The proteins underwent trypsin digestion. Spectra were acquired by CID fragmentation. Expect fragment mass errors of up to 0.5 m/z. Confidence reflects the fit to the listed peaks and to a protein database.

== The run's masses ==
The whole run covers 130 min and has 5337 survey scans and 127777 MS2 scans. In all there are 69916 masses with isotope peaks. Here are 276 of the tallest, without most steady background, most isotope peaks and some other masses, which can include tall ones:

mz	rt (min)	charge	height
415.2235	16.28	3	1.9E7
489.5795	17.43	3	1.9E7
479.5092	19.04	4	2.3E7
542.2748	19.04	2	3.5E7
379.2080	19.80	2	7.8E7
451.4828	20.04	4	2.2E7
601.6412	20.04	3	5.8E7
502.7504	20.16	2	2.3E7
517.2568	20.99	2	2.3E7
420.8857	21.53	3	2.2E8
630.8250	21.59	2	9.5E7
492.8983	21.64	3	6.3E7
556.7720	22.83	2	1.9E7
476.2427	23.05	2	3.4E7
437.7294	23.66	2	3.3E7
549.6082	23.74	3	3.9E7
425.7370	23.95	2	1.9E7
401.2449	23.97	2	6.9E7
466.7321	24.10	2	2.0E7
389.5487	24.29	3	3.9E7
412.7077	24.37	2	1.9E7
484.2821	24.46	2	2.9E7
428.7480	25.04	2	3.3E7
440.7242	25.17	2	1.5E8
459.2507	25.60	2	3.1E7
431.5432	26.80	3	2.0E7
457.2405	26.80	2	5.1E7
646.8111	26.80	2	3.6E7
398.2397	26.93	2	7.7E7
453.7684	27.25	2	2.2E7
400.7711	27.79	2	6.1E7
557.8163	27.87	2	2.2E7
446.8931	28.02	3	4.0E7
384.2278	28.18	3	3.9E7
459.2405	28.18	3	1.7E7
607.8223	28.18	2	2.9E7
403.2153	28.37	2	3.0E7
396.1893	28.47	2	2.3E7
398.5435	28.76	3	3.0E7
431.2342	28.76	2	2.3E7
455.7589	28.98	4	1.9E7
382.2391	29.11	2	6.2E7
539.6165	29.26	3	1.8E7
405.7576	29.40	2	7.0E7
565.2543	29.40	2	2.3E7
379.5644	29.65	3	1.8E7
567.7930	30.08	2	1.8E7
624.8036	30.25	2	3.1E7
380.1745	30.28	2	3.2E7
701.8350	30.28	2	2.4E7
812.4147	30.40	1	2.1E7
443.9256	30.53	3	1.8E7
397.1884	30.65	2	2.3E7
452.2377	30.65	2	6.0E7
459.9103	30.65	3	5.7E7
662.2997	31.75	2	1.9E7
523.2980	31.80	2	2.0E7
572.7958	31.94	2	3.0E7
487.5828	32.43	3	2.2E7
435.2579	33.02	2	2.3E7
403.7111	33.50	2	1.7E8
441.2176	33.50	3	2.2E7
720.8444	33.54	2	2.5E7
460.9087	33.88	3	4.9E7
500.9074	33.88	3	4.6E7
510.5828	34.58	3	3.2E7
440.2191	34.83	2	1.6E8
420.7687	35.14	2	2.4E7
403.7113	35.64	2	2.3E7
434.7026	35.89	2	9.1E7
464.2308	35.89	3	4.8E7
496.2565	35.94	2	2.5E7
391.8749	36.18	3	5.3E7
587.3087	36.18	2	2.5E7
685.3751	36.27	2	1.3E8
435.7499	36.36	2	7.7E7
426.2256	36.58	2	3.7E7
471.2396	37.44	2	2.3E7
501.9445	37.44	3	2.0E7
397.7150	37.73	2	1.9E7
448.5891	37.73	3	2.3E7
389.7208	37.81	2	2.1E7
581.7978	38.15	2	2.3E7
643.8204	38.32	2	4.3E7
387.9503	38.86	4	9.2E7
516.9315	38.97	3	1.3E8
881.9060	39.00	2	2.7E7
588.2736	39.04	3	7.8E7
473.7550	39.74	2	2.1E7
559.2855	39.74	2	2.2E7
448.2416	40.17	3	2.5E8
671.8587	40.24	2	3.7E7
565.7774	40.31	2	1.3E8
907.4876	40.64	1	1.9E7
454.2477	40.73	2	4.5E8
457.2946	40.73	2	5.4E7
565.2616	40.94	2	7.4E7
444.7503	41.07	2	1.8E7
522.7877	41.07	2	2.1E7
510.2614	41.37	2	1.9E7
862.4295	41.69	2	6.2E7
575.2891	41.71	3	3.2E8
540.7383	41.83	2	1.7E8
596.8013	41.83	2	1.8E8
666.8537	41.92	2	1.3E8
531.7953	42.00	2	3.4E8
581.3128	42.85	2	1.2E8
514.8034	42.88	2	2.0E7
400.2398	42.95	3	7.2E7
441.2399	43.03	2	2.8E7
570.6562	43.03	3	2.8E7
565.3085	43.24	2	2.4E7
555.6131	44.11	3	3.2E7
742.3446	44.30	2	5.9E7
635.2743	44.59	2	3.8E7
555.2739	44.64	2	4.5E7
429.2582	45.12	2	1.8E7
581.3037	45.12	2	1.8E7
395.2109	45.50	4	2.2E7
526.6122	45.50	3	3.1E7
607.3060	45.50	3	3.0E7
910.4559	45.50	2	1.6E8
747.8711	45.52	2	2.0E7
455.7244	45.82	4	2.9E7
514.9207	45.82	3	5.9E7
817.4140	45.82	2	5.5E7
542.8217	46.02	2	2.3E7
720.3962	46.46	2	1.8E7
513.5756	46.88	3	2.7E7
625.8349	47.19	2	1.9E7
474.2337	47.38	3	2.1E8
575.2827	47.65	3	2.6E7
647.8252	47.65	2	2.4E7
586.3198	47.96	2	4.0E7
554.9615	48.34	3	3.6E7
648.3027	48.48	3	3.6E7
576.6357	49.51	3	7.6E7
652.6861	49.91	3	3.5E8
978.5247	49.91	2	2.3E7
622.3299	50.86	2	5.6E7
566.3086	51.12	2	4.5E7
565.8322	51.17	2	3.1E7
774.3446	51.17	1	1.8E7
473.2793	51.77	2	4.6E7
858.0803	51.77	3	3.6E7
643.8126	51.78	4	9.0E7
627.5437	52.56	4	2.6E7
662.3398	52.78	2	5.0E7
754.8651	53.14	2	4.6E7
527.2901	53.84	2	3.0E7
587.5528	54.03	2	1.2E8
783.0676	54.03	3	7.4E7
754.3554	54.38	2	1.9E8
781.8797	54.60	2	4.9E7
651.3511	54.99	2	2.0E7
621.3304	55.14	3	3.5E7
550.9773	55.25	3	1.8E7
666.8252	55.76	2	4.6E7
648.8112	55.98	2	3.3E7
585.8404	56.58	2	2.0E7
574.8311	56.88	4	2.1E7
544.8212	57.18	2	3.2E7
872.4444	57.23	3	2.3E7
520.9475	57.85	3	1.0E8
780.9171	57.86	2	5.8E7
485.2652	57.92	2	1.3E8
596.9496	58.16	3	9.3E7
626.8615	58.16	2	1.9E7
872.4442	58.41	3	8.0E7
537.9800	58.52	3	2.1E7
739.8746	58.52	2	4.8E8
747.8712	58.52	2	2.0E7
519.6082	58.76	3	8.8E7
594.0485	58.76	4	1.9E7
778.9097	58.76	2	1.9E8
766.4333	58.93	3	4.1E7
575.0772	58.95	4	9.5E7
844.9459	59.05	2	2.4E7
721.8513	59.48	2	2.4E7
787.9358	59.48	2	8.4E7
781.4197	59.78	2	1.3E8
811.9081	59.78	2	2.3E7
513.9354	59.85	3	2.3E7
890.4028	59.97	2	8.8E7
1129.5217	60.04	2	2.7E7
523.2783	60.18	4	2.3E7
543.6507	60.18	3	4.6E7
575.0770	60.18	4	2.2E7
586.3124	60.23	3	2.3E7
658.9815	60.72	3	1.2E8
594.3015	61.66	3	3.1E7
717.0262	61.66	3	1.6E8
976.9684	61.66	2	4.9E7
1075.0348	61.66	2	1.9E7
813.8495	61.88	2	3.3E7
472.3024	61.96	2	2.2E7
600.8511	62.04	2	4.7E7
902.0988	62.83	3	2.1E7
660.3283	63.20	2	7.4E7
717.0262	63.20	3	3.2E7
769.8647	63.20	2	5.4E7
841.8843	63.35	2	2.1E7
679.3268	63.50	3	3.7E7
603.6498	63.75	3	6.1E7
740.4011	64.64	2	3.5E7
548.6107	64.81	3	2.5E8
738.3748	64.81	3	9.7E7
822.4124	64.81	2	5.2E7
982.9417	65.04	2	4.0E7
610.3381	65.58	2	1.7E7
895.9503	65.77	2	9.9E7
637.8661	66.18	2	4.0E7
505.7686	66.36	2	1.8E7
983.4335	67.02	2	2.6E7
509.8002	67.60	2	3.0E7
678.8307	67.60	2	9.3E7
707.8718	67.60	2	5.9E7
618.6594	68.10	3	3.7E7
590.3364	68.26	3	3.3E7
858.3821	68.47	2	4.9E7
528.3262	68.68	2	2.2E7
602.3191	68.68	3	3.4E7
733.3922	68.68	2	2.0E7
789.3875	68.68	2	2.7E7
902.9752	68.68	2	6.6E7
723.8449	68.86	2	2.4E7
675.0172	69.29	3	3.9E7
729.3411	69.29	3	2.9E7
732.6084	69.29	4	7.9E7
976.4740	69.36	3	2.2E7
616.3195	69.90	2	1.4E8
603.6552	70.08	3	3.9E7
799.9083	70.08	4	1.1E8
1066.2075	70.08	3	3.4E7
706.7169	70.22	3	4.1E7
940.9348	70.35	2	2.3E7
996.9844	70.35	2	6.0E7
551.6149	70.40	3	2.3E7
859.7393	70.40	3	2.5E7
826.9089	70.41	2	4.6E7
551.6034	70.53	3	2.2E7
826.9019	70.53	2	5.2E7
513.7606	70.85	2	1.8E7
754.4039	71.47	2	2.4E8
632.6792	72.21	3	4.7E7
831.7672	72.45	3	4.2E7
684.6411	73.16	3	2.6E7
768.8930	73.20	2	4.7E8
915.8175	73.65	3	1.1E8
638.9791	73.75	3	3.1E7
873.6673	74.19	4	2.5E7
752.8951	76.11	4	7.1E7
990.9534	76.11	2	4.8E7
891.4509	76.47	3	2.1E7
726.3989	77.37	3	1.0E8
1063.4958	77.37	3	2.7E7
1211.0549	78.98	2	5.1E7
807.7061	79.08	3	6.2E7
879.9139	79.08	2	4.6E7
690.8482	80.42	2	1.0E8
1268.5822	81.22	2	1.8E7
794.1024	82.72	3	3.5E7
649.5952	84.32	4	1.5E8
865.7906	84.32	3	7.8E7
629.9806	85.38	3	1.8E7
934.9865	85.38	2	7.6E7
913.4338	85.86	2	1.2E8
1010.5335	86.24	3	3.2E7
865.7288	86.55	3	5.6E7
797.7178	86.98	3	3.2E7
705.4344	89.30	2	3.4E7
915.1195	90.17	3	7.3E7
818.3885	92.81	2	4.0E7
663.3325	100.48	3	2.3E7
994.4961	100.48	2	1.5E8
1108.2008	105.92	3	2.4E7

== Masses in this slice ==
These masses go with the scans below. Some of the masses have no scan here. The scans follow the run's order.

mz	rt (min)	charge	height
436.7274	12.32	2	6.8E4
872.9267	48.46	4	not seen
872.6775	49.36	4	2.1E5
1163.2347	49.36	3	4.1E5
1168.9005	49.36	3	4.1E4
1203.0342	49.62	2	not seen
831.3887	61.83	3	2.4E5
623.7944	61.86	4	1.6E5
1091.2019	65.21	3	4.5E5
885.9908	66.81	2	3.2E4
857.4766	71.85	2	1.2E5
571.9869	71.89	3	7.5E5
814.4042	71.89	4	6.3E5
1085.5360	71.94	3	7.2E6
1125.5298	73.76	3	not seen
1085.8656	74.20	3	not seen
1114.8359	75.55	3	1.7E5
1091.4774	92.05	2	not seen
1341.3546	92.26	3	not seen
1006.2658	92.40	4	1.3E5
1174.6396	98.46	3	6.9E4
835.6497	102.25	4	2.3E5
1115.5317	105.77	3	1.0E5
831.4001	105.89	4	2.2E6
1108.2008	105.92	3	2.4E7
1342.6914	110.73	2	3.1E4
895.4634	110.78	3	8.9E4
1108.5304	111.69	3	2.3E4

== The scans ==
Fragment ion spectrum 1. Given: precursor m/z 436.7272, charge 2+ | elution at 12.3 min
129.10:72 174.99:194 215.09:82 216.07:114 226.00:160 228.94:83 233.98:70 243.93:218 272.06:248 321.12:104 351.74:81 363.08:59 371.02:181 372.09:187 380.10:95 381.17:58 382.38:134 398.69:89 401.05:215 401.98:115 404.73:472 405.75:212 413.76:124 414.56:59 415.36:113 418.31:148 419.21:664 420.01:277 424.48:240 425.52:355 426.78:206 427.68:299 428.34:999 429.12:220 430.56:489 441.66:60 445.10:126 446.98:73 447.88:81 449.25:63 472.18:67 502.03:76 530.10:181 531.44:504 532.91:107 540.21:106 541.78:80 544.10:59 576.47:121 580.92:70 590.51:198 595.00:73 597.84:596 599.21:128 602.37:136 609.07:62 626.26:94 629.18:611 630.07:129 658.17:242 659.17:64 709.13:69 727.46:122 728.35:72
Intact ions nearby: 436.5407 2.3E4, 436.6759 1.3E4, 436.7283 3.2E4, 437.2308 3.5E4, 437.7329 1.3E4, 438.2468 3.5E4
Fragment assignments: none
What it could be: no peptide assigned

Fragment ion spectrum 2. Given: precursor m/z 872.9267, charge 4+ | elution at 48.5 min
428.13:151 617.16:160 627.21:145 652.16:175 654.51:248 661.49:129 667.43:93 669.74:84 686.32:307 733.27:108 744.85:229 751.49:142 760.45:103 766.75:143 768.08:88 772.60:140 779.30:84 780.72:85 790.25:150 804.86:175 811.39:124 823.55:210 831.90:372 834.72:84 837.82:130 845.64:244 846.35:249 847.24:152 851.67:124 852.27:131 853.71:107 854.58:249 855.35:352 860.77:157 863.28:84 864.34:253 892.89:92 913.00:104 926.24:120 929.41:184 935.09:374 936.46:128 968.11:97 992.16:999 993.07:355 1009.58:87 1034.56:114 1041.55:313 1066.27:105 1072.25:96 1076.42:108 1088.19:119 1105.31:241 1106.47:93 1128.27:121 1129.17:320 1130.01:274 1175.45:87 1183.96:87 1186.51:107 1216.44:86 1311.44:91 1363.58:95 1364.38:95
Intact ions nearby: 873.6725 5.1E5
Fragment assignments:
- y8, 855.35
- y18++, 935.09
- y19++, 992.16
- y20++, 1041.55
What it could be:
- IPSTVDSNYQQSSVNQPVNAMSSQAAN[Deamidated]ARPTPK [20%]
- IPSTVDSNYQQSSVN[Deamidated]QPVNAMSSQAANARPTPK [15%]
- IPSTVDSNYQQSSVNQ[Deamidated]PVNAMSSQAANARPTPK [15%]
- IPSTVDSNYQQSSVNQPVN[Deamidated]AMSSQAANARPTPK [15%]

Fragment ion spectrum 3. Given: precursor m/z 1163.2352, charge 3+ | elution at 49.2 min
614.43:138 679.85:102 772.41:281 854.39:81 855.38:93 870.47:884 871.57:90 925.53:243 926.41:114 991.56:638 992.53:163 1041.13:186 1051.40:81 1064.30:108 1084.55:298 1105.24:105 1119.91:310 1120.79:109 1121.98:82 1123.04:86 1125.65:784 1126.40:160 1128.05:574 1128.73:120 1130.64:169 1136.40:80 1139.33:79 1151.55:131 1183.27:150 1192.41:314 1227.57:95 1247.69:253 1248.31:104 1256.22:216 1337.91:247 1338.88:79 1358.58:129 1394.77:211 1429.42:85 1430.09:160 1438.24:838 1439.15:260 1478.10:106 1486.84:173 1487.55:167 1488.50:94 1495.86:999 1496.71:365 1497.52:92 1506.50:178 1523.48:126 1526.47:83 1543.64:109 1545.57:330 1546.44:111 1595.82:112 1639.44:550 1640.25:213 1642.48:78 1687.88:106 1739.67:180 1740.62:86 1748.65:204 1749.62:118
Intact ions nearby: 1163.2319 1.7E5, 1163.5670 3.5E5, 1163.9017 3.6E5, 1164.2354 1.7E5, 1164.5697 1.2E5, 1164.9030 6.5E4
Fragment assignments:
- y8, 854.39
- y12, 1227.57
- y12++, 614.43
- y13, 1358.58
- y13++, 679.85
- y15, 1543.64
- y15++, 772.41
- y16, 1642.48
- y17, 1739.67
- y17++, 870.47
- y19++, 991.56
- y20++, 1041.13
- y21++, 1084.55
- y22++, 1128.05
- y23++, 1192.41
- y24++, 1256.22
- y25++, 1337.91
- y26++, 1394.77
- y27++, 1438.24
- y28++, 1495.86
- y29++, 1545.57
- y30++, 1595.82
- y30+++, 1064.30
- y31++, 1639.44
- y32++, 1687.88
- y32+++, 1125.65
- b10, 1105.24
- b14, 1506.50
- b16, 1748.65
- b29++, 1523.48
- y9 or y18-H2O++, 925.53
- y17 isotope, 1740.62
- b16 isotope, 1749.62
What it could be:
- IPSTVDSNYQQSSVNQPVNAMSSQAANARPTPK [99%]

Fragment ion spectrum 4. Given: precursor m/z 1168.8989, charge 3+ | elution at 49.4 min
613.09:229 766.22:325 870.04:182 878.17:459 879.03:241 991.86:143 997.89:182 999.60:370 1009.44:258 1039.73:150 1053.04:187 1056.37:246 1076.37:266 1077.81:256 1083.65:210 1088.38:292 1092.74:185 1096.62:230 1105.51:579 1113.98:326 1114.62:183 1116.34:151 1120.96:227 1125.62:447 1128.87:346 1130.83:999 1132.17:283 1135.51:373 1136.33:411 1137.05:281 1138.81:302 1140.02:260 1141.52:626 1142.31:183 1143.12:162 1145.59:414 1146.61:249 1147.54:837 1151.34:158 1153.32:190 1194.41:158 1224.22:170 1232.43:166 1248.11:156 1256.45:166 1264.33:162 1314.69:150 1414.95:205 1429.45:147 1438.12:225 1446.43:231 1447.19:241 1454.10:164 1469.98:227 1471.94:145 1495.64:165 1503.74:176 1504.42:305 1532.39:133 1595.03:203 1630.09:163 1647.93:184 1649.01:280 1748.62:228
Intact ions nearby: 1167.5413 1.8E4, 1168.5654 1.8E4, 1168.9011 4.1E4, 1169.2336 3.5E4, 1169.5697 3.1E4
Fragment assignments:
- y17++, 878.17
- y19++, 999.60
- y21++, 1092.74
- y22++, 1136.33
- y24++, 1264.33
- y27++, 1446.43
- y28++, 1503.74
- y32+++, 1130.83
- b10, 1105.51
- b16, 1748.62
- b21++, 1138.81
- b28++, 1454.10
- y21-H2O++, 1083.65
What it could be:
- IPSTVDSNYQQSSVNQPVNAM[Oxidation]SSQAANARPTPK with an M+1 precursor [40%]

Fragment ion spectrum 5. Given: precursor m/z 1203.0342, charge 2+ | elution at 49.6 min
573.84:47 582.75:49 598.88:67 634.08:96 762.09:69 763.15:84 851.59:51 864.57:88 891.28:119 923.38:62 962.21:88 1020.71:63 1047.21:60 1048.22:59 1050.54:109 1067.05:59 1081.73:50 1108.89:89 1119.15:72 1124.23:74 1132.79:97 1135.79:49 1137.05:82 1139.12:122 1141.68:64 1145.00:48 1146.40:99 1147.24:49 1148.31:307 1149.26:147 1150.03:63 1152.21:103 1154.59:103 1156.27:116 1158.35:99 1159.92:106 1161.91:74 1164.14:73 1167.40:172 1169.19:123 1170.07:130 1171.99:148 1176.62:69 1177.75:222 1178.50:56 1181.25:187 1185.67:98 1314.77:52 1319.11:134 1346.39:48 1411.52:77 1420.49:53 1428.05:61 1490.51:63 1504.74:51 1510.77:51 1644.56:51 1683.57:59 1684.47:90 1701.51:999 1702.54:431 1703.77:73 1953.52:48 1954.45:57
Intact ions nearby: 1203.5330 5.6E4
Fragment assignments:
- y6, 634.08
- y8, 762.09
- y9, 891.28
- y10, 962.21
- y12, 1148.31
- y16, 1490.51
- y18, 1701.51
- y24++, 1159.92
- y18-NH3, 1684.47
- b12-NH3, 1169.19
- b21-H2O, 1953.52
- a12, 1158.35
- y12 isotope, 1149.26
- y18 isotope, 1702.54
- b21-H2O isotope, 1954.45
What it could be:
- SEEASSLPNGDVAGEAEGAAEGTEK [90%]

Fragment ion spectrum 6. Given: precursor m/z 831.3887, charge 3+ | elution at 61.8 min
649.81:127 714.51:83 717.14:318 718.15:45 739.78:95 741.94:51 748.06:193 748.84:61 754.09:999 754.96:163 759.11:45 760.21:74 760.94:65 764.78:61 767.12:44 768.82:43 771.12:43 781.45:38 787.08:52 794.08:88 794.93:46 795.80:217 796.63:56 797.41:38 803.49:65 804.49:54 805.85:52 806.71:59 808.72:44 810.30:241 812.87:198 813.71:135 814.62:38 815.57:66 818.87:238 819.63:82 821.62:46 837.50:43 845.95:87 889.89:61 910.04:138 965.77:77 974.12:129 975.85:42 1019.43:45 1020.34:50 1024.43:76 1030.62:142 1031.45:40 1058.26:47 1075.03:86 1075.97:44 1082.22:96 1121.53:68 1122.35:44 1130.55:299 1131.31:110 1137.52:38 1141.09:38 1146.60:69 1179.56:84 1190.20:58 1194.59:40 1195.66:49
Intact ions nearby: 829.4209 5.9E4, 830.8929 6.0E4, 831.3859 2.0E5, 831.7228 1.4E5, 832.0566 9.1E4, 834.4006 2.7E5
Fragment assignments:
- y12++, 714.51
- y13++, 795.80
- y15++, 910.04
- y16++, 974.12
- y17++, 1030.62
- y18++, 1082.22
- b7, 803.49
- b10, 1194.59
- y11++ or y16+++, 649.81
What it could be:
- LSECLQEVYEPEWPGRDEANK [90%]

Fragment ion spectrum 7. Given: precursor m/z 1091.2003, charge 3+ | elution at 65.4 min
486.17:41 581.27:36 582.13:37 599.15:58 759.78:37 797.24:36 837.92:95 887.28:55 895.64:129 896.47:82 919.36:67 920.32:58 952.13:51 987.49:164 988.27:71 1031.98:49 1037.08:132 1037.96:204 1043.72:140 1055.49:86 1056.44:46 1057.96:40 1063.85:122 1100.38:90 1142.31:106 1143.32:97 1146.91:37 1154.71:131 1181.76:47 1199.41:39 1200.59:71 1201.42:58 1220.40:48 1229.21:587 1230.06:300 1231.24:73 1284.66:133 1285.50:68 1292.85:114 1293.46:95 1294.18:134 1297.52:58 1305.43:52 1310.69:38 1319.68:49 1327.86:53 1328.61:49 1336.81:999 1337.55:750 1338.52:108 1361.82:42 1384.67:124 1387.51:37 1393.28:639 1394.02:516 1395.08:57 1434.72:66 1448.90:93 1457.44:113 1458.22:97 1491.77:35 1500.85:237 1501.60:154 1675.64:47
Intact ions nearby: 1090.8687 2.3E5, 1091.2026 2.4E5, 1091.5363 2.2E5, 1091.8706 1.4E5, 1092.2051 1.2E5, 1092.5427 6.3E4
Fragment assignments:
- y13++, 759.78
- y15++, 837.92
- y16++, 895.64
- y17++, 952.13
- y18++, 987.49
- y19++, 1037.08
- y22++, 1200.59
- y23++, 1229.21
- y24++, 1293.46
- y25++, 1336.81
- y26++, 1393.28
- y27++, 1457.44
- y28++, 1500.85
- y29+++, 1043.72
- b5, 486.17
- b6, 599.15
- b13, 1297.52
- y13-NH3, 1501.60
- y28-H2O++, 1491.77
- b6-H2O, 581.27
- y26-NH3++ or y26-H2O++, 1384.67
What it could be:
- AAQSQLSQGDLVVAIDGVNTDTM[Oxidation]THLEAQNK with an M+1 precursor [90%]

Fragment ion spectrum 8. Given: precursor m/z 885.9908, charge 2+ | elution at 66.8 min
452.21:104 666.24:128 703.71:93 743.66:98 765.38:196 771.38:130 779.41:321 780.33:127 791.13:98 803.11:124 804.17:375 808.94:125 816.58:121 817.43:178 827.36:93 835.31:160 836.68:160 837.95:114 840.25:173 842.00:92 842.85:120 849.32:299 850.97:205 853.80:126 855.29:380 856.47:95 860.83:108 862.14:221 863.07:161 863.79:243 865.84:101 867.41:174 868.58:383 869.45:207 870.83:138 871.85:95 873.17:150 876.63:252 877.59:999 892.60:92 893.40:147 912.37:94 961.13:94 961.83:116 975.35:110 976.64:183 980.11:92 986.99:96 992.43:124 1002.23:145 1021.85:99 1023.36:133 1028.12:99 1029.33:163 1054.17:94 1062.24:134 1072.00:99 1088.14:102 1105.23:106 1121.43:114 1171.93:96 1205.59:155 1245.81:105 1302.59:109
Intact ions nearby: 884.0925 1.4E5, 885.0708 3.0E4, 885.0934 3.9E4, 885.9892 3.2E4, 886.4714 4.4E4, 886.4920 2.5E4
Fragment assignments:
- y5, 666.24
- y6, 779.41
- y7, 892.60
- b8, 992.43
- y3 or b4-NH3, 452.21
- y6 isotope, 780.33
What it could be:
- QLLNC[Carbamidomethyl]LHIITLYNR [99%]

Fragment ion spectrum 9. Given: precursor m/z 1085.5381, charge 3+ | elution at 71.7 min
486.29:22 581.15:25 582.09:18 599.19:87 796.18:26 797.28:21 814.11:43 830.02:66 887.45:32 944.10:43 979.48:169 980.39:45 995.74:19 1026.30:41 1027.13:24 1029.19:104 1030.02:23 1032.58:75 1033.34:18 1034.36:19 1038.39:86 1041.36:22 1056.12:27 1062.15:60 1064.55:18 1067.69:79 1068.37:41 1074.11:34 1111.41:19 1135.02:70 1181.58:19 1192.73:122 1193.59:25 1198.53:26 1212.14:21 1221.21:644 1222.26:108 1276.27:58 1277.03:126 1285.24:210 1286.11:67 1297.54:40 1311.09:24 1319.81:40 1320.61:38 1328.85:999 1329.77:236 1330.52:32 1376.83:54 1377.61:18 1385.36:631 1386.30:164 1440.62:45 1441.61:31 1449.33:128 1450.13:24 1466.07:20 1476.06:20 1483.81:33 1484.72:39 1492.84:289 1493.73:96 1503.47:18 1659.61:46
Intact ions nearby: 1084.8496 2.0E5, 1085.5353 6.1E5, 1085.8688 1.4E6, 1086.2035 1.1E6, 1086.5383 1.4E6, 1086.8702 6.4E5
Fragment assignments:
- y15++, 830.02
- y16++, 887.45
- y17++, 944.10
- y18++, 979.48
- y19++, 1029.19
- y21++, 1135.02
- y22++, 1192.73
- y23++, 1221.21
- y24++, 1285.24
- y25++, 1328.85
- y26++, 1385.36
- y27++, 1449.33
- y28++, 1492.84
- y29+++, 1038.39
- b5, 486.29
- b6, 599.19
- b12, 1198.53
- b13, 1297.54
- b25++, 1277.03
- y13-H2O, 1484.72
- y23-H2O++, 1212.14
- y24-H2O++, 1276.27
- y28-H2O++, 1483.81
What it could be:
- AAQSQLSQGDLVVAIDGVNTDTMTHLEAQNK [90%]

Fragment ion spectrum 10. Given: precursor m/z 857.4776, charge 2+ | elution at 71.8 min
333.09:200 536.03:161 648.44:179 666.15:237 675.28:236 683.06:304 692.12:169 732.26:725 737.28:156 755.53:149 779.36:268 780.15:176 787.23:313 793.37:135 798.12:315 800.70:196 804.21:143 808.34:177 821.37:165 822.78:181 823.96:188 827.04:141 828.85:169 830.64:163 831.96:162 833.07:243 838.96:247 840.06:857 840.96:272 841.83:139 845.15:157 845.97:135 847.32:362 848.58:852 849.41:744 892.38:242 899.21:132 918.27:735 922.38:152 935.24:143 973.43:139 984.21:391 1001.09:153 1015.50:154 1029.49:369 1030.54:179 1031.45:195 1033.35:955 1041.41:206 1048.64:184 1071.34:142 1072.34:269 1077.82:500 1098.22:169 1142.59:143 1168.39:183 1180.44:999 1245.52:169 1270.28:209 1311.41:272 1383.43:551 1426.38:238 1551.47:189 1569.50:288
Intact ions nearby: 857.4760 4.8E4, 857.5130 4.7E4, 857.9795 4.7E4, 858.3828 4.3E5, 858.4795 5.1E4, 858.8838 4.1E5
Compared with scan 8, the neutral mass is about 57.03 Da lighter. The peaks in common include that scan's y5, y6 and y7. Shifted by that mass: that scan's b8 to 935.24.
Fragment assignments:
- y5, 666.15
- y6, 779.36
- y7, 892.38
- y8, 1029.49
- y9, 1142.59
- y10, 1245.52
- y13++, 793.37
- b8, 935.24
- b9, 1048.64
- b7-H2O, 804.21
- b9-NH3, 1031.45
- parent-H2O++, 848.58
What it could be:
- QLLNCLHIITLYNR [99%]

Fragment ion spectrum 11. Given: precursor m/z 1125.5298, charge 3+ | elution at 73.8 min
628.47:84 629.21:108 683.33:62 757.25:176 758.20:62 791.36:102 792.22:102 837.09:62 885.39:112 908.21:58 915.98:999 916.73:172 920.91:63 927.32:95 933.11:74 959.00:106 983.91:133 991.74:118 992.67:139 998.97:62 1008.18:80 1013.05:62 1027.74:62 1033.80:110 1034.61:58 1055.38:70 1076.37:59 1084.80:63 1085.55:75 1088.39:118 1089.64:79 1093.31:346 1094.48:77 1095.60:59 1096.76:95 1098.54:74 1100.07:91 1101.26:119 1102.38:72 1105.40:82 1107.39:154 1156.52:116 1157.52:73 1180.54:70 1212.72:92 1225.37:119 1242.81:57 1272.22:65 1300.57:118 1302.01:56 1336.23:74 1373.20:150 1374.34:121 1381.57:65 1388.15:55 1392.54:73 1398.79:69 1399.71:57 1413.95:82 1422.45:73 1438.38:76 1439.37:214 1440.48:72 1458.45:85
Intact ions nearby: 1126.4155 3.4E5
Fragment assignments:
- y6, 757.25
- y7, 885.39
- y9, 1055.38
- y19++, 1100.07
- y21++, 1225.37
- y24++, 1439.37
- b12, 1392.54
- y23-H2O++, 1373.20
- y23-H2O+++, 915.98
- b8-H2O, 908.21
- b23-H2O++, 1300.57
- y17++ or b26+++, 991.74
- y10 or y20++, 1156.52
- y6 isotope, 758.20
What it could be:
- EGSSHNWQHITDQIGMFCFTGLKPEQVER [90%]

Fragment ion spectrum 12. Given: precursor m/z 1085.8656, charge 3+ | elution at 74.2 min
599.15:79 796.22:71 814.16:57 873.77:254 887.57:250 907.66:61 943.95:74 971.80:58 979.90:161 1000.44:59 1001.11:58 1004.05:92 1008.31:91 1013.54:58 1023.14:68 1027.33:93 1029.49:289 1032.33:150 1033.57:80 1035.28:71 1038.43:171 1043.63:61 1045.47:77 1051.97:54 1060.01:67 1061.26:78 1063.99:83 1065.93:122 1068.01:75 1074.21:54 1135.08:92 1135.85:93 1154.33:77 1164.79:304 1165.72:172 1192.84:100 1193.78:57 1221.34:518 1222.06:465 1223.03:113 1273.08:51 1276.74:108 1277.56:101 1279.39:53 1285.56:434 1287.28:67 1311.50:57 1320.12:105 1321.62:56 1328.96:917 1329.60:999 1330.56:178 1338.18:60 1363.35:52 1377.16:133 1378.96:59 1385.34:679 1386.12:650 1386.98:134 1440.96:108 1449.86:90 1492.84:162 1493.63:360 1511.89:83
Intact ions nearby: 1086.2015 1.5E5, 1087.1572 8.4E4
Fragment assignments:
- y18++, 979.90
- y19++, 1029.49
- y21++, 1135.85
- y23++, 1221.34
- y24++, 1285.56
- y25++, 1329.60
- y26++, 1385.34
- y27++, 1449.86
- y28++, 1493.63
- b6, 599.15
- y24-H2O++, 1276.74
- y25-H2O++, 1320.12
What it could be:
- AAQSQLSQGDLVVAIDGVN[Deamidated]TDTMTHLEAQNK [40%]
- AAQSQLSQGDLVVAIDGVNTDTMTHLEAQN[Deamidated]K [15%]
- AAQSQLSQGDLVVAIDGVNTDTMTHLEAQ[Deamidated]NK [10%]
- AAQSQLSQ[Deamidated]GDLVVAIDGVNTDTMTHLEAQNK [10%]

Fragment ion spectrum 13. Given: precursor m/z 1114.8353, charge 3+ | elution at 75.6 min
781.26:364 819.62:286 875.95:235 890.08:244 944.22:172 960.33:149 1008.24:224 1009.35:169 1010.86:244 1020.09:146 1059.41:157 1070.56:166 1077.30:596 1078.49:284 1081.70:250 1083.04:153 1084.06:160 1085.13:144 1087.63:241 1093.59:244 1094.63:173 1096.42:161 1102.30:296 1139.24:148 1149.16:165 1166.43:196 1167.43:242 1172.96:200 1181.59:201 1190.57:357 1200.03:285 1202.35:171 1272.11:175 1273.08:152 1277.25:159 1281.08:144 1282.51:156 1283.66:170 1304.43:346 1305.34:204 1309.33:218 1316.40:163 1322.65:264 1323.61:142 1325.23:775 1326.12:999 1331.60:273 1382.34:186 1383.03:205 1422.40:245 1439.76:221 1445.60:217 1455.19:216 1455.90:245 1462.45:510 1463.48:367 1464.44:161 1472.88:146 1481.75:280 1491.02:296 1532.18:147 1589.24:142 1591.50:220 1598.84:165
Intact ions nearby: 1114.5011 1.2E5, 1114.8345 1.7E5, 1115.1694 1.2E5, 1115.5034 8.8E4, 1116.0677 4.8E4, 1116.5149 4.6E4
Fragment assignments: none
What it could be: not identified

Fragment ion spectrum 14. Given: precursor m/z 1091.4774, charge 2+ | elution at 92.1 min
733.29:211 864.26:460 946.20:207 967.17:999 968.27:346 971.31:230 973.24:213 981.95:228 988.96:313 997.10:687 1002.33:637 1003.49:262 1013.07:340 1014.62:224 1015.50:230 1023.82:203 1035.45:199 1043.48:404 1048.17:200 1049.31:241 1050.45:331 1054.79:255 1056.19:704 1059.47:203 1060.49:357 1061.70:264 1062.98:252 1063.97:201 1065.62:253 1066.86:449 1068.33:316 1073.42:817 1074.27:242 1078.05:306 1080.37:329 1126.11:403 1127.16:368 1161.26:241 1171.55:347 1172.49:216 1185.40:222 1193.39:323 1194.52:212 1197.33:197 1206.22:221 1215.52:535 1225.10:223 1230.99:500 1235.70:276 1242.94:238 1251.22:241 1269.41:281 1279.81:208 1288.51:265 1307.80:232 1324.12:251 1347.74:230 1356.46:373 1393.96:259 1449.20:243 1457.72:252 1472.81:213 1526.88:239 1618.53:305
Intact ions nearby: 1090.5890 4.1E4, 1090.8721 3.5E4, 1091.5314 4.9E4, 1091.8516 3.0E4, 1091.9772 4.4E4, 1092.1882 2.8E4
Fragment assignments:
- y6, 733.29
- y7, 864.26
- y8, 967.17
- y9, 1080.37
- y10, 1193.39
- y11, 1356.46
- y13, 1618.53
- b10, 1215.52
- b8-H2O, 971.31
- b10-H2O, 1197.33
- y8 isotope, 968.27
- y10 isotope, 1194.52
What it could be:
- EDFATFDYILCMDESNLR [90%]

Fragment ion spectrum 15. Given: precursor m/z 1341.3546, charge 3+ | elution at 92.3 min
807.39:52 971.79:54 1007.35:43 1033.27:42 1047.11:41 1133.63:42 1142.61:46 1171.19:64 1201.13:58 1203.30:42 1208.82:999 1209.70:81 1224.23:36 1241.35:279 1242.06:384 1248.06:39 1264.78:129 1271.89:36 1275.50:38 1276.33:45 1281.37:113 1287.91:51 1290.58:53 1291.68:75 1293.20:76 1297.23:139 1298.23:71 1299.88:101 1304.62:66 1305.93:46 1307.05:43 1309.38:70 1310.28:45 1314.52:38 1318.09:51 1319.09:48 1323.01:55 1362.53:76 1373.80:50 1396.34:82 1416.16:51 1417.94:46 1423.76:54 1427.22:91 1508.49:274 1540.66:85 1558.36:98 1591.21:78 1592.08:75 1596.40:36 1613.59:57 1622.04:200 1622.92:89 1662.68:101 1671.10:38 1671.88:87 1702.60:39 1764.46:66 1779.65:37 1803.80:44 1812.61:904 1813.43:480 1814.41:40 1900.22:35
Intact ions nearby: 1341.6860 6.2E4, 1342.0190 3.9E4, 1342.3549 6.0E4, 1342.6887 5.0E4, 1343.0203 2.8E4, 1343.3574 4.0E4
Fragment assignments:
- y18++, 971.79
- y24++, 1305.93
- y27++, 1508.49
- y29++, 1622.04
- y33++, 1812.61
- y33+++, 1208.82
- b12, 1299.88
- b14, 1540.66
- y23++ or y34+++, 1242.06
- y30-H2O++ or y30-NH3++, 1662.68
What it could be:
- AIDVPGQVQVYELQPSNLEAEQPLQEIMGAVVADKDK [90%]

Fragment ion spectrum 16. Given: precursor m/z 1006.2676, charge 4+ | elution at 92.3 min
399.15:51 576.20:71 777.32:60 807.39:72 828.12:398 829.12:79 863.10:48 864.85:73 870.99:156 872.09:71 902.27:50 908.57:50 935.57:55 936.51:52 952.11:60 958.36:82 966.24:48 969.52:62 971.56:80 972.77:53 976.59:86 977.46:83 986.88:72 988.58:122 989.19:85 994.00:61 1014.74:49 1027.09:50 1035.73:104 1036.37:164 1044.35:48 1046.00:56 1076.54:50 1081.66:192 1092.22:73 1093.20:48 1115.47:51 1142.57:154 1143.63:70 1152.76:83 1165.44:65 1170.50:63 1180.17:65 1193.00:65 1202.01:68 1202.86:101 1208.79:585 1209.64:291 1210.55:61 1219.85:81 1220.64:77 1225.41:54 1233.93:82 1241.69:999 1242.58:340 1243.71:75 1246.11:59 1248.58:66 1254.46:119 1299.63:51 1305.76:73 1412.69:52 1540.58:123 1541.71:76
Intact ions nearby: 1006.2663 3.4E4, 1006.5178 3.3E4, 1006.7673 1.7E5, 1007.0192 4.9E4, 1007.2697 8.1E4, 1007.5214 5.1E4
Same neutral mass as scan 15, at another charge and at about the same time. Recurring here: scan 15's b12, b14, y18++, y24++ and y33+++.
Fragment assignments:
- y5, 576.20
- y15++, 807.39
- y18++, 971.56
- y19++, 1036.37
- y22++, 1193.00
- y23++, 1241.69
- y23+++, 828.12
- y24++, 1305.76
- y24+++, 870.99
- y29+++, 1081.66
- y33+++, 1208.79
- b4, 399.15
- b9, 908.57
- b12, 1299.63
- b13, 1412.69
- b14, 1540.58
- b18++, 976.59
- b20++, 1076.54
- y33-H2O+++, 1202.86
- b11-H2O, 1152.76
- a11, 1142.57
- b14 isotope, 1541.71
What it could be:
- AIDVPGQVQVYELQPSNLEAEQPLQEIMGAVVADKDK [90%]

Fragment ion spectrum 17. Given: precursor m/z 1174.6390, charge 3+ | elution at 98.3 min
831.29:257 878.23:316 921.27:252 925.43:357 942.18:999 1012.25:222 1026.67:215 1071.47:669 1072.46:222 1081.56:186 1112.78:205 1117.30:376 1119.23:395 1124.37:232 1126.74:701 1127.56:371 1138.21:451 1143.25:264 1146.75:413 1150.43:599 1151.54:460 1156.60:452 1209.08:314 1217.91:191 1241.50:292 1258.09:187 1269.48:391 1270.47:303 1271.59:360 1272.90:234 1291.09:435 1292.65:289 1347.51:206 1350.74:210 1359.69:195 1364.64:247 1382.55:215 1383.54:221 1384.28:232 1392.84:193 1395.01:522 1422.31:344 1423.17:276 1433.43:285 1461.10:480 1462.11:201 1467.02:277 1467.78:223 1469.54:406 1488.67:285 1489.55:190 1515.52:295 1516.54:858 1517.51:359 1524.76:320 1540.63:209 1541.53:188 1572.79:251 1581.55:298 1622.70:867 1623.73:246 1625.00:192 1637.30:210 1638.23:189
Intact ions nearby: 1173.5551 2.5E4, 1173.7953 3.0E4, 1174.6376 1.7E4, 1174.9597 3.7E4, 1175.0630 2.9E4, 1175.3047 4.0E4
Fragment assignments:
- y8, 1081.56
- y10, 1269.48
- y11, 1382.55
- y12, 1469.54
- y13, 1540.63
- y26++, 1515.52
- b16++, 878.23
- b19++, 1026.67
- b21++, 1126.74
- b26++, 1422.31
- b29++, 1637.30
- y10 isotope, 1270.47
- y11 isotope, 1383.54
- y13 isotope, 1541.53
What it could be:
- IIAPPERKYSVWIGGSILASLSTFQQMWITK with an M+1 precursor [40%]

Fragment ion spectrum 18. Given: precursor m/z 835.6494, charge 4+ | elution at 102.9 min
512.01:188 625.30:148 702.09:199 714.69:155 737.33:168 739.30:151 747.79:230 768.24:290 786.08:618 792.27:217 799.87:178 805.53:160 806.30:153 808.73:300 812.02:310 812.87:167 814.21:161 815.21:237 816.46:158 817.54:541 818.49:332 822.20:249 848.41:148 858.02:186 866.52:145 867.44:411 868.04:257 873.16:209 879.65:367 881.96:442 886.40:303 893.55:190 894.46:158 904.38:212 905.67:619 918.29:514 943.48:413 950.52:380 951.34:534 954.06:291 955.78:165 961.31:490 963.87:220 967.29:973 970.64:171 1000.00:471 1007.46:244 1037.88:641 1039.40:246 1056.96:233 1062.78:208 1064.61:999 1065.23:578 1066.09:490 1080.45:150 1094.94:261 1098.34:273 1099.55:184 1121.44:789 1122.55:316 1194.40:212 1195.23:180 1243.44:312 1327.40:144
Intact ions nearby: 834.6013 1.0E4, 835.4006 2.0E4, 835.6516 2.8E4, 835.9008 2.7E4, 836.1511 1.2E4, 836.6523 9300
Fragment assignments:
- y13++, 812.02
- y14++, 893.55
- y15++, 950.52
- y17++, 1064.61
- y18++, 1121.44
- y18+++, 747.79
- y20++, 1243.44
- y21+++, 867.44
- y22+++, 905.67
- y23+++, 943.48
- y25+++, 1000.00
- y26+++, 1037.88
- b6, 625.30
- b7, 739.30
- b9, 951.34
What it could be:
- VEIVAINDPFIDLNYM[Oxidation]VYMFQYDSTHGK with an M+1 precursor [85%]

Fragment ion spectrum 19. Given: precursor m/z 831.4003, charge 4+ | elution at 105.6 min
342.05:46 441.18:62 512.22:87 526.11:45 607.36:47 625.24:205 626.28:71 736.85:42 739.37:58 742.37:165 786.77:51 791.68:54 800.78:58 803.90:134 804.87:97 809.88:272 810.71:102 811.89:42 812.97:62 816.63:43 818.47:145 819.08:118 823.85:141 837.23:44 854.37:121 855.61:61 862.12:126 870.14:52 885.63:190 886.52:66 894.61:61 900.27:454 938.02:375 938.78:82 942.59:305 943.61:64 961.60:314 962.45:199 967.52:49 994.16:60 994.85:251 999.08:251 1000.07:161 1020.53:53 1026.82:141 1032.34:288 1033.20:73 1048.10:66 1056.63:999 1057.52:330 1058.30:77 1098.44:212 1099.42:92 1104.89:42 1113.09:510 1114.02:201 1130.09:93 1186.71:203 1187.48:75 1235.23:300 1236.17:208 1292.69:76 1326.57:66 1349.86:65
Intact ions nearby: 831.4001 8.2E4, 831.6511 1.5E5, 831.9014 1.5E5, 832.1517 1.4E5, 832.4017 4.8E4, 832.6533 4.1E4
Fragment assignments:
- y13++, 803.90
- y14++, 885.63
- y15++, 942.59
- y16++, 999.08
- y17++, 1056.63
- y18++, 1113.09
- y18+++, 742.37
- y19++, 1186.71
- y20++, 1235.23
- y20+++, 823.85
- y21++, 1292.69
- y21+++, 862.12
- y22++, 1349.86
- y22+++, 900.27
- y23+++, 938.02
- y24+++, 961.60
- y25+++, 994.85
- y26+++, 1032.34
- b3, 342.05
- b4, 441.18
- b6, 625.24
- b7, 739.37
- b8, 854.37
- b10, 1098.44
- b12, 1326.57
- b5 or y5-NH3, 512.22
- b10 isotope, 1099.42
What it could be:
- VEIVAINDPFIDLNYMVYMFQYDSTHGK [99%]

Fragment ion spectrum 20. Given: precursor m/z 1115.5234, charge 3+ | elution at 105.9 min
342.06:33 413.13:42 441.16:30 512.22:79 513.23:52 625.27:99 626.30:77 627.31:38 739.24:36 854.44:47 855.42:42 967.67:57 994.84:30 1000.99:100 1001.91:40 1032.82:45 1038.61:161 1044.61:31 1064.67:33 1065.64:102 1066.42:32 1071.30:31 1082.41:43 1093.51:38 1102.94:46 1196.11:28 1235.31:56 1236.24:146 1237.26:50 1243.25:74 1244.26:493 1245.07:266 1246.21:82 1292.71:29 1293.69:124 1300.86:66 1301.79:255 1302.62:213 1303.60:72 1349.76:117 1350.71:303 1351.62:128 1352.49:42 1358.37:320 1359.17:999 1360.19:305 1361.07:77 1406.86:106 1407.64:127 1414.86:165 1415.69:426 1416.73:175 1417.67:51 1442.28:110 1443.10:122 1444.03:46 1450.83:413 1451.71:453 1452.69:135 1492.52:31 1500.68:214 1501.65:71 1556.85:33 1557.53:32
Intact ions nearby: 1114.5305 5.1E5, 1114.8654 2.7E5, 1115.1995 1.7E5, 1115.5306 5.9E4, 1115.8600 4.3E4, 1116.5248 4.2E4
Fragment assignments:
- y9, 1082.41
- b3, 342.06
- b4, 441.16
- b6, 625.27
- b7, 739.24
- b8, 854.44
- b22++, 1350.71
- b24-H2O++, 1443.10
What it could be:
- VEIVAINDPFIDLNYMVYMFQYDSTHGK with a sodium ion in place of a proton (+21.982 Da) (unlocalised) [40%]

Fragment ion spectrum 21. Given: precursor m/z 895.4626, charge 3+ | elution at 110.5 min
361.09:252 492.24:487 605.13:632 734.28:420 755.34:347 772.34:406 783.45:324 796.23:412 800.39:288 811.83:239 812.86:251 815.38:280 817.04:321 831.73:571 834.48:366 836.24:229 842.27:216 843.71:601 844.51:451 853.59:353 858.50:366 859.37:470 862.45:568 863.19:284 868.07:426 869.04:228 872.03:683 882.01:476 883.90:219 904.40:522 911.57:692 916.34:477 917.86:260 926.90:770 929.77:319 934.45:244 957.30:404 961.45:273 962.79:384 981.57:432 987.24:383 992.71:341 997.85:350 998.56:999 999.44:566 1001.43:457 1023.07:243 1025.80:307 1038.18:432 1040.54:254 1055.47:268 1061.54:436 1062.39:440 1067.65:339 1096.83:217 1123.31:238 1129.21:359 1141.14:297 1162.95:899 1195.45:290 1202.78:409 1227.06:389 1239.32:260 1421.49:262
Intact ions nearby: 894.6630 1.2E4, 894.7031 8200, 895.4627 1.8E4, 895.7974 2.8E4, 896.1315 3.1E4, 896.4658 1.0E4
Fragment assignments:
- y3, 361.09
- y4, 492.24
- y5, 605.13
- y6, 734.28
- y8, 904.40
- y9, 961.45
- y10, 1062.39
- y15++, 815.38
- y16++, 843.71
- y18++, 957.30
- b7, 772.34
- b9, 998.56
- b10, 1055.47
- b15++, 811.83
- b16++, 862.45
- b20++, 1040.54
- b22++, 1162.95
- b23++, 1227.06
- b16-H2O++, 853.59
- b17-H2O++, 882.01
- b9 isotope, 999.44
What it could be:
- FNIQGLVIIGGFEAYTGGLELMEGR [90%]

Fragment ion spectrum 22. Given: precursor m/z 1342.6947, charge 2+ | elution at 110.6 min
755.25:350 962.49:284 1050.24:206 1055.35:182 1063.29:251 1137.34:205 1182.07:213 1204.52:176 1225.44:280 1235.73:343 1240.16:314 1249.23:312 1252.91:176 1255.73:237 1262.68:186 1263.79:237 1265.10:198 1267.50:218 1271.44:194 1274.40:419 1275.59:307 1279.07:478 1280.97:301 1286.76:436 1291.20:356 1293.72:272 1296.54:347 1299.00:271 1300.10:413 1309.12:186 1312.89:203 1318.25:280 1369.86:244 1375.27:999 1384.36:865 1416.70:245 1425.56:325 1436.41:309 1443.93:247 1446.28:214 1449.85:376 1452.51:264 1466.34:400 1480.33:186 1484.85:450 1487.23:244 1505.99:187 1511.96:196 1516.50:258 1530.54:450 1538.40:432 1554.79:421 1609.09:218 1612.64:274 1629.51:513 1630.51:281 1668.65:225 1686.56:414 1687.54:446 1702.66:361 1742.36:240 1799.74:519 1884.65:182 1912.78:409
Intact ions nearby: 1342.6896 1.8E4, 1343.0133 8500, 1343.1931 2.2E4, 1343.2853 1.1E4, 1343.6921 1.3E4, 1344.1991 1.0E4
Fragment assignments:
- y11, 1225.44
- y12, 1296.54
- y13, 1425.56
- y15, 1629.51
- y16, 1686.56
- y17, 1799.74
- y18, 1912.78
- b10, 1055.35
- y15-NH3, 1612.64
- y16-H2O, 1668.65
- b7-NH3, 755.25
- y15 isotope, 1630.51
- y16 isotope, 1687.54
What it could be:
- FNIQGLVIIGGFEAYTGGLELMEGR [90%]

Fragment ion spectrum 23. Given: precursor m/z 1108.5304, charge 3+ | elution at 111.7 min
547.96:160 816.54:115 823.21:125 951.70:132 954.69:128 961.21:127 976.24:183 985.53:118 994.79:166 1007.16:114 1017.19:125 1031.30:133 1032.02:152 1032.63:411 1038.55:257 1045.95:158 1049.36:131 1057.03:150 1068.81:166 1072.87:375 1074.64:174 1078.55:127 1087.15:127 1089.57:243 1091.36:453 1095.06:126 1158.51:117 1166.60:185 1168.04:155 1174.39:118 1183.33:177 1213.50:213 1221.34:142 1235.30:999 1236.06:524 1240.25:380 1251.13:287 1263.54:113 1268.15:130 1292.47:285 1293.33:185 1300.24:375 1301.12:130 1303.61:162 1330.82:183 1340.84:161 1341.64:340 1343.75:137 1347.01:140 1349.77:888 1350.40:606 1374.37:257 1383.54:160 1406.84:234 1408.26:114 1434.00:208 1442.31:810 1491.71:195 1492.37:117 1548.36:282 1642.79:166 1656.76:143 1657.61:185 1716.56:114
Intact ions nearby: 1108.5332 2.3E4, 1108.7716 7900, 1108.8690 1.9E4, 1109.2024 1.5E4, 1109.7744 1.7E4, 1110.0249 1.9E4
Relative to scan 19, this peptide measures about 1.00 Da heavier. Recurring here: that scan's y17++, y20++, y22++ and y26+++.
Fragment assignments:
- y10, 1213.50
- y17++, 1057.03
- y20++, 1235.30
- y22++, 1349.77
- y23++, 1406.84
- y24++, 1442.31
- y25++, 1491.71
- y26++, 1548.36
- y26+++, 1032.63
- b9, 951.70
- b22++, 1340.84
What it could be:
- VEIVAINDPFIDLN[Deamidated]YMVYMFQYDSTHGK [50%]
- VEIVAIN[Deamidated]DPFIDLNYMVYMFQYDSTHGK [15%]
- VEIVAINDPFIDLNYMVYMFQ[Deamidated]YDSTHGK [5%]

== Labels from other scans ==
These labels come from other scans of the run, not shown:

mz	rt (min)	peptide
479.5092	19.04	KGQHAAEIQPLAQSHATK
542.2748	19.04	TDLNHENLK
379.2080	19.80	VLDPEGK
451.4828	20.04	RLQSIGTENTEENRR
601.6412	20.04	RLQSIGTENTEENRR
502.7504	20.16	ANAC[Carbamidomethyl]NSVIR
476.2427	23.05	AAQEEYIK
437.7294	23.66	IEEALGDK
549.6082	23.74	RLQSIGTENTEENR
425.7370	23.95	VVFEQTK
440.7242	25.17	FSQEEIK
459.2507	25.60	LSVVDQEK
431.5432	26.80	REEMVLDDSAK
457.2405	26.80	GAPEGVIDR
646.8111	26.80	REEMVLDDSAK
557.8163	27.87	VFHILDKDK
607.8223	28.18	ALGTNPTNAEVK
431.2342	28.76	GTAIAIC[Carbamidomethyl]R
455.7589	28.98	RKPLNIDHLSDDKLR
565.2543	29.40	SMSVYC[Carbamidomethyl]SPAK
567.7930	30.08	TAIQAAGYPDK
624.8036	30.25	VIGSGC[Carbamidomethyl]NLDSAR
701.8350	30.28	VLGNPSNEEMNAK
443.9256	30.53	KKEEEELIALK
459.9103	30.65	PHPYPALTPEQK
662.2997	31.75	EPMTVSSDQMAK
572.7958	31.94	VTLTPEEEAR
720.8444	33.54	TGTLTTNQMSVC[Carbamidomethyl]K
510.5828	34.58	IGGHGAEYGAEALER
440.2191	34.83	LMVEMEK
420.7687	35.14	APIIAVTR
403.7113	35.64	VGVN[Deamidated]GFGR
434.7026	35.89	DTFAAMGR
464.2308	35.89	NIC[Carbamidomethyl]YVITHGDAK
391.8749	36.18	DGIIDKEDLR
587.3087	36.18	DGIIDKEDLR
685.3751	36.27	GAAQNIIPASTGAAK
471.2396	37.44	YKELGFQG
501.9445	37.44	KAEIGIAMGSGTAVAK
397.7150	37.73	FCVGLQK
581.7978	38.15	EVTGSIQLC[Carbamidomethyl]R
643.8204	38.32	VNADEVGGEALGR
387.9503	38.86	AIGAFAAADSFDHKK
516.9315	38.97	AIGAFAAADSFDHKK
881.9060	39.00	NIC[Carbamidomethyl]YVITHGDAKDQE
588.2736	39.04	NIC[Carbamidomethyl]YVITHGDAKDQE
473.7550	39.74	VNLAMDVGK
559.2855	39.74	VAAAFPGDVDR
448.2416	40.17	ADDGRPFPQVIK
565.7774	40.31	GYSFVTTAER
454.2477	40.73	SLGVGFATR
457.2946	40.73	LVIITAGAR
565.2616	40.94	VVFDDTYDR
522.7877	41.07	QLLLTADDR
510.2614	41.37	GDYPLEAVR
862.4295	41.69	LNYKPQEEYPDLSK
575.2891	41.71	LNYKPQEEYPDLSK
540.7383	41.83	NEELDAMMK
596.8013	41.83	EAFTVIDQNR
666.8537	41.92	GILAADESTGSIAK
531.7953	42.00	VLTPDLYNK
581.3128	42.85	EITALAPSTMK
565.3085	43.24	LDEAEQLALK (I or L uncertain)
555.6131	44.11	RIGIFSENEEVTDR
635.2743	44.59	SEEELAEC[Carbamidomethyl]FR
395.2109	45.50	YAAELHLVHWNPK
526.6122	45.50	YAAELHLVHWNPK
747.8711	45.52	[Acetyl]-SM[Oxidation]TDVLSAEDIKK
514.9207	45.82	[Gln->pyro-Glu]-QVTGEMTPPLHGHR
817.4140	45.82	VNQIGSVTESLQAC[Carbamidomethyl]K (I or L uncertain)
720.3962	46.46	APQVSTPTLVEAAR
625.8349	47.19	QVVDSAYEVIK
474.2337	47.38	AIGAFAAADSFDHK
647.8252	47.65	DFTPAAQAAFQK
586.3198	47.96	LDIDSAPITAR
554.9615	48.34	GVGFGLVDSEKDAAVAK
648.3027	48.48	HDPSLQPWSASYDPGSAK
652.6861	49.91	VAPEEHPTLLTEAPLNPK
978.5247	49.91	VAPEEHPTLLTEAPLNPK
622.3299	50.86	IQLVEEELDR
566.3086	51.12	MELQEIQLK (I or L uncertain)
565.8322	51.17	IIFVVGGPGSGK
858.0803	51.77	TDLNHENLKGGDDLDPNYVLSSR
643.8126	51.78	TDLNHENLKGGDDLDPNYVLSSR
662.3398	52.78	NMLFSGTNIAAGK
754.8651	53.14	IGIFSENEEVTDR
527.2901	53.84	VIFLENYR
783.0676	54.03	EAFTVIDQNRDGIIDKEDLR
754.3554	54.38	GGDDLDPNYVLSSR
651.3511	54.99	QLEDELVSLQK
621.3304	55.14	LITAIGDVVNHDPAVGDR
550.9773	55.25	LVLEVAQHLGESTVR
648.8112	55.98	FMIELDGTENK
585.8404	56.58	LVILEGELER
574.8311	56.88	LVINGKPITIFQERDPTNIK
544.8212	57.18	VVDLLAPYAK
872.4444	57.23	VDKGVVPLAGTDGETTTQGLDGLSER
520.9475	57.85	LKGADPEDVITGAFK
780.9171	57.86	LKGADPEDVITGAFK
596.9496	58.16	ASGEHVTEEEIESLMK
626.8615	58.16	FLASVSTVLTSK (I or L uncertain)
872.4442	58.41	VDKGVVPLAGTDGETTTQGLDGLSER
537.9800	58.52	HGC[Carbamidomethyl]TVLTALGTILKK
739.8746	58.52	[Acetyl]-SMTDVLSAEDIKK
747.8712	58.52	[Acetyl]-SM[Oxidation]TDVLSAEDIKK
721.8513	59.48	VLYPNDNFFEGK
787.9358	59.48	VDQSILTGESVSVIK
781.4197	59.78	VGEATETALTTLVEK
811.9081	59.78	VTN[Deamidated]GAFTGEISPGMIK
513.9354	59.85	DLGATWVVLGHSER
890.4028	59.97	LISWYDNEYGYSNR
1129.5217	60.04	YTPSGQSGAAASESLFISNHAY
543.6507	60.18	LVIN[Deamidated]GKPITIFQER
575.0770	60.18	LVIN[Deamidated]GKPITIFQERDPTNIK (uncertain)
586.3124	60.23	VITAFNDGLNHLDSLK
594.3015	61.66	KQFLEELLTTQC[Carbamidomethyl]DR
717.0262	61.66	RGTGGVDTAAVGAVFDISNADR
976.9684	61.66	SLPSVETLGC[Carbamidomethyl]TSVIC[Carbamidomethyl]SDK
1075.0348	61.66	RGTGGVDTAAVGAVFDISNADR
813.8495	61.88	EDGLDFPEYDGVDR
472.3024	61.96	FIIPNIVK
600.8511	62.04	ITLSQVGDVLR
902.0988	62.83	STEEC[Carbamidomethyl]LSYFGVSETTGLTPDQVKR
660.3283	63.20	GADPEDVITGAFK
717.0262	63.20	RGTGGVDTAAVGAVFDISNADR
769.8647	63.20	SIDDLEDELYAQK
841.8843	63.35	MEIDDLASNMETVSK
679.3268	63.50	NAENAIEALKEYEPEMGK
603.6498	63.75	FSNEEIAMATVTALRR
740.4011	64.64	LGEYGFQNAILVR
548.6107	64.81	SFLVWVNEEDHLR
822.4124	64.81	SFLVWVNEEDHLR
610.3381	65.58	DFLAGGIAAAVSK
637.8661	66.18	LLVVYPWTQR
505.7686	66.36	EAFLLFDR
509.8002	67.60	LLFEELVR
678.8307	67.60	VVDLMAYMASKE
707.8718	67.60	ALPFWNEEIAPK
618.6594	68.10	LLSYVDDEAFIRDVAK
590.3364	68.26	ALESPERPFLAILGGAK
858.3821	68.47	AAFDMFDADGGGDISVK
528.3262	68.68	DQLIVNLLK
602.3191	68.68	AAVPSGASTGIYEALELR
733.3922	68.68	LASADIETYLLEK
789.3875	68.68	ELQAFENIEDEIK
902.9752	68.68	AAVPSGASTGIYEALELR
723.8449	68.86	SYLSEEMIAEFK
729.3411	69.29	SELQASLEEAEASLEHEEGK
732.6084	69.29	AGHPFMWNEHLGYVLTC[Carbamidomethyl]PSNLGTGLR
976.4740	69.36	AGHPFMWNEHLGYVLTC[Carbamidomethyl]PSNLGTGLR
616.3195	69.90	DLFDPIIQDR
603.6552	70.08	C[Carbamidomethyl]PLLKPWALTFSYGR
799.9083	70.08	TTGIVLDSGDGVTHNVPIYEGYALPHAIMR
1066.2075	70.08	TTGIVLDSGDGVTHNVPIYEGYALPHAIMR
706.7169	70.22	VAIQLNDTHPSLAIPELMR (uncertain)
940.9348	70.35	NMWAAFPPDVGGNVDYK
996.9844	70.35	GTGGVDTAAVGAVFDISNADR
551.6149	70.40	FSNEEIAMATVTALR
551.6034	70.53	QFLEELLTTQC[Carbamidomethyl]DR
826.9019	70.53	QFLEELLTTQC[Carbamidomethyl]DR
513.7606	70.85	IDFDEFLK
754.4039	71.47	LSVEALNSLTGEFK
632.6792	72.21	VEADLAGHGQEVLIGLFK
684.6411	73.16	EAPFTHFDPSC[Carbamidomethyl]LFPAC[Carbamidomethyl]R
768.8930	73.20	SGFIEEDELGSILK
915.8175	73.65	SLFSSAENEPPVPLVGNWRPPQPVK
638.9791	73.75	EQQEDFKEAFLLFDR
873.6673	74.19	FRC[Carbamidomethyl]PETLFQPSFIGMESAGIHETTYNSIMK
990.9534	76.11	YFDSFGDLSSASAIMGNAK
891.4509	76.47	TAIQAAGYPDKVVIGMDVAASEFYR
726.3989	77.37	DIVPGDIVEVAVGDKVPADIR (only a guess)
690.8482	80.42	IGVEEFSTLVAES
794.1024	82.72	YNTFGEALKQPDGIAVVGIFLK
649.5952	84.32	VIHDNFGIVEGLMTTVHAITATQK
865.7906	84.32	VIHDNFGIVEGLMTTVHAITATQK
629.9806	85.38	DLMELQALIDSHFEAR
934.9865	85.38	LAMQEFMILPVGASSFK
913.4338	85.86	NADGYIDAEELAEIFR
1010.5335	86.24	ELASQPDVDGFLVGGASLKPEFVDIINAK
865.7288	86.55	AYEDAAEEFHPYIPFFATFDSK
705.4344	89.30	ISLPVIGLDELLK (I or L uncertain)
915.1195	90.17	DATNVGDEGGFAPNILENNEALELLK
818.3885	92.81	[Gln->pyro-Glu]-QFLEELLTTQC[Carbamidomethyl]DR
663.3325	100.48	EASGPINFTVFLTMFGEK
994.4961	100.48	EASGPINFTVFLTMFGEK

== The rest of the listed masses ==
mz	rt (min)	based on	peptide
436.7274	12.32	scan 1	no label
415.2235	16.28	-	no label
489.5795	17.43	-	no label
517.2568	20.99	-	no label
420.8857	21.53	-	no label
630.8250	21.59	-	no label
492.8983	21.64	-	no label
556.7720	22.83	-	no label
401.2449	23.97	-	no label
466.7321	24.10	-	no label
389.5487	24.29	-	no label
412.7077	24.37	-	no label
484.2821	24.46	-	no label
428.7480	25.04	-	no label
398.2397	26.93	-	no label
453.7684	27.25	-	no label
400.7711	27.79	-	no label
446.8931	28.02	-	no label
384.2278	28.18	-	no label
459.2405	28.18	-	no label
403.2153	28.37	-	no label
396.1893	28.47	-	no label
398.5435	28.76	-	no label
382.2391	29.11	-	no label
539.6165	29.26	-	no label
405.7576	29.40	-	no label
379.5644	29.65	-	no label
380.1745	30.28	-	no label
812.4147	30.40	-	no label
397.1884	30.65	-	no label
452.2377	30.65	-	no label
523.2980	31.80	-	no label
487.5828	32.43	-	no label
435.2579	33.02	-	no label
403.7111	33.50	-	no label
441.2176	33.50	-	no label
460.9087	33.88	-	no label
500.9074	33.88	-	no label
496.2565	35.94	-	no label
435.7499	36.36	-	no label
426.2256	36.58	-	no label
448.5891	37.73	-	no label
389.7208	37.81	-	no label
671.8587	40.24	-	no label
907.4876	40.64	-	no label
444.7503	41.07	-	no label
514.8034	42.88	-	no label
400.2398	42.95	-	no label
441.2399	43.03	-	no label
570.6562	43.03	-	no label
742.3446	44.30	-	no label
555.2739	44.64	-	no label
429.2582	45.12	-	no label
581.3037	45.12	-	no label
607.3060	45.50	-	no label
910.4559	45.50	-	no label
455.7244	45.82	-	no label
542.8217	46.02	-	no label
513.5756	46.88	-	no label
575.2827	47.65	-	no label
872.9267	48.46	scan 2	IPSTVDSNYQQSSVNQPVNAMSSQAAN[Deamidated]ARPTPK (only a guess)
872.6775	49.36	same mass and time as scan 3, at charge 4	IPSTVDSNYQQSSVNQPVNAMSSQAANARPTPK
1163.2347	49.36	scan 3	IPSTVDSNYQQSSVNQPVNAMSSQAANARPTPK
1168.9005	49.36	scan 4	IPSTVDSNYQQSSVNQPVNAM[Oxidation]SSQAANARPTPK with an M+1 precursor (only a guess)
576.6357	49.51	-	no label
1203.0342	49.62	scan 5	SEEASSLPNGDVAGEAEGAAEGTEK
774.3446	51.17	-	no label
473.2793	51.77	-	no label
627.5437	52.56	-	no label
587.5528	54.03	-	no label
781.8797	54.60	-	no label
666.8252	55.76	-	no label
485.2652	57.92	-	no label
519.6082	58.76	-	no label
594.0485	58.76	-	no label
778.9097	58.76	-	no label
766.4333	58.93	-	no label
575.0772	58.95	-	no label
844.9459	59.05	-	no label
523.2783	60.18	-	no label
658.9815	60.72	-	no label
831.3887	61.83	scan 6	LSECLQEVYEPEWPGRDEANK
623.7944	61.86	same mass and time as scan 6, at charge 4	LSECLQEVYEPEWPGRDEANK
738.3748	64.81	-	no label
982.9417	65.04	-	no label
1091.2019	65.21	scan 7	AAQSQLSQGDLVVAIDGVNTDTM[Oxidation]THLEAQNK with an M+1 precursor
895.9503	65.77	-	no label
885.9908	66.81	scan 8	QLLNC[Carbamidomethyl]LHIITLYNR
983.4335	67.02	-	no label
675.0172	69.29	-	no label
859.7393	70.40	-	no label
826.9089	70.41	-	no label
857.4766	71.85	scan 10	QLLNCLHIITLYNR
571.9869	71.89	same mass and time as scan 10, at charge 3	QLLNCLHIITLYNR
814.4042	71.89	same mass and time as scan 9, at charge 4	AAQSQLSQGDLVVAIDGVNTDTMTHLEAQNK
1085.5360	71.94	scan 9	AAQSQLSQGDLVVAIDGVNTDTMTHLEAQNK
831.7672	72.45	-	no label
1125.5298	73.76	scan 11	EGSSHNWQHITDQIGMFCFTGLKPEQVER
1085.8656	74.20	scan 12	AAQSQLSQGDLVVAIDGVN[Deamidated]TDTMTHLEAQNK (only a guess)
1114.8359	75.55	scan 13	no label
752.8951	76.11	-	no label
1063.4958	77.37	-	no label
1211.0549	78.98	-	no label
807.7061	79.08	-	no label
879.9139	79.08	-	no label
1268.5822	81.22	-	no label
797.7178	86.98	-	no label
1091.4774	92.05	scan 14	EDFATFDYILCMDESNLR
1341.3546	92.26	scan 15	AIDVPGQVQVYELQPSNLEAEQPLQEIMGAVVADKDK
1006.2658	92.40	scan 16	AIDVPGQVQVYELQPSNLEAEQPLQEIMGAVVADKDK
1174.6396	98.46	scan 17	IIAPPERKYSVWIGGSILASLSTFQQMWITK with an M+1 precursor (only a guess)
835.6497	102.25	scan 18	VEIVAINDPFIDLNYM[Oxidation]VYMFQYDSTHGK with an M+1 precursor
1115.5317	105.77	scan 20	VEIVAINDPFIDLNYMVYMFQYDSTHGK with a sodium ion in place of a proton (+21.982 Da) (unlocalised) (only a guess)
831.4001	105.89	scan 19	VEIVAINDPFIDLNYMVYMFQYDSTHGK
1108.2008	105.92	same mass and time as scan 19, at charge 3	VEIVAINDPFIDLNYMVYMFQYDSTHGK
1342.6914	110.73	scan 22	FNIQGLVIIGGFEAYTGGLELMEGR
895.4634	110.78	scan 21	FNIQGLVIIGGFEAYTGGLELMEGR
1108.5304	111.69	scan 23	VEIVAINDPFIDLN[Deamidated]YMVYMFQYDSTHGK (uncertain)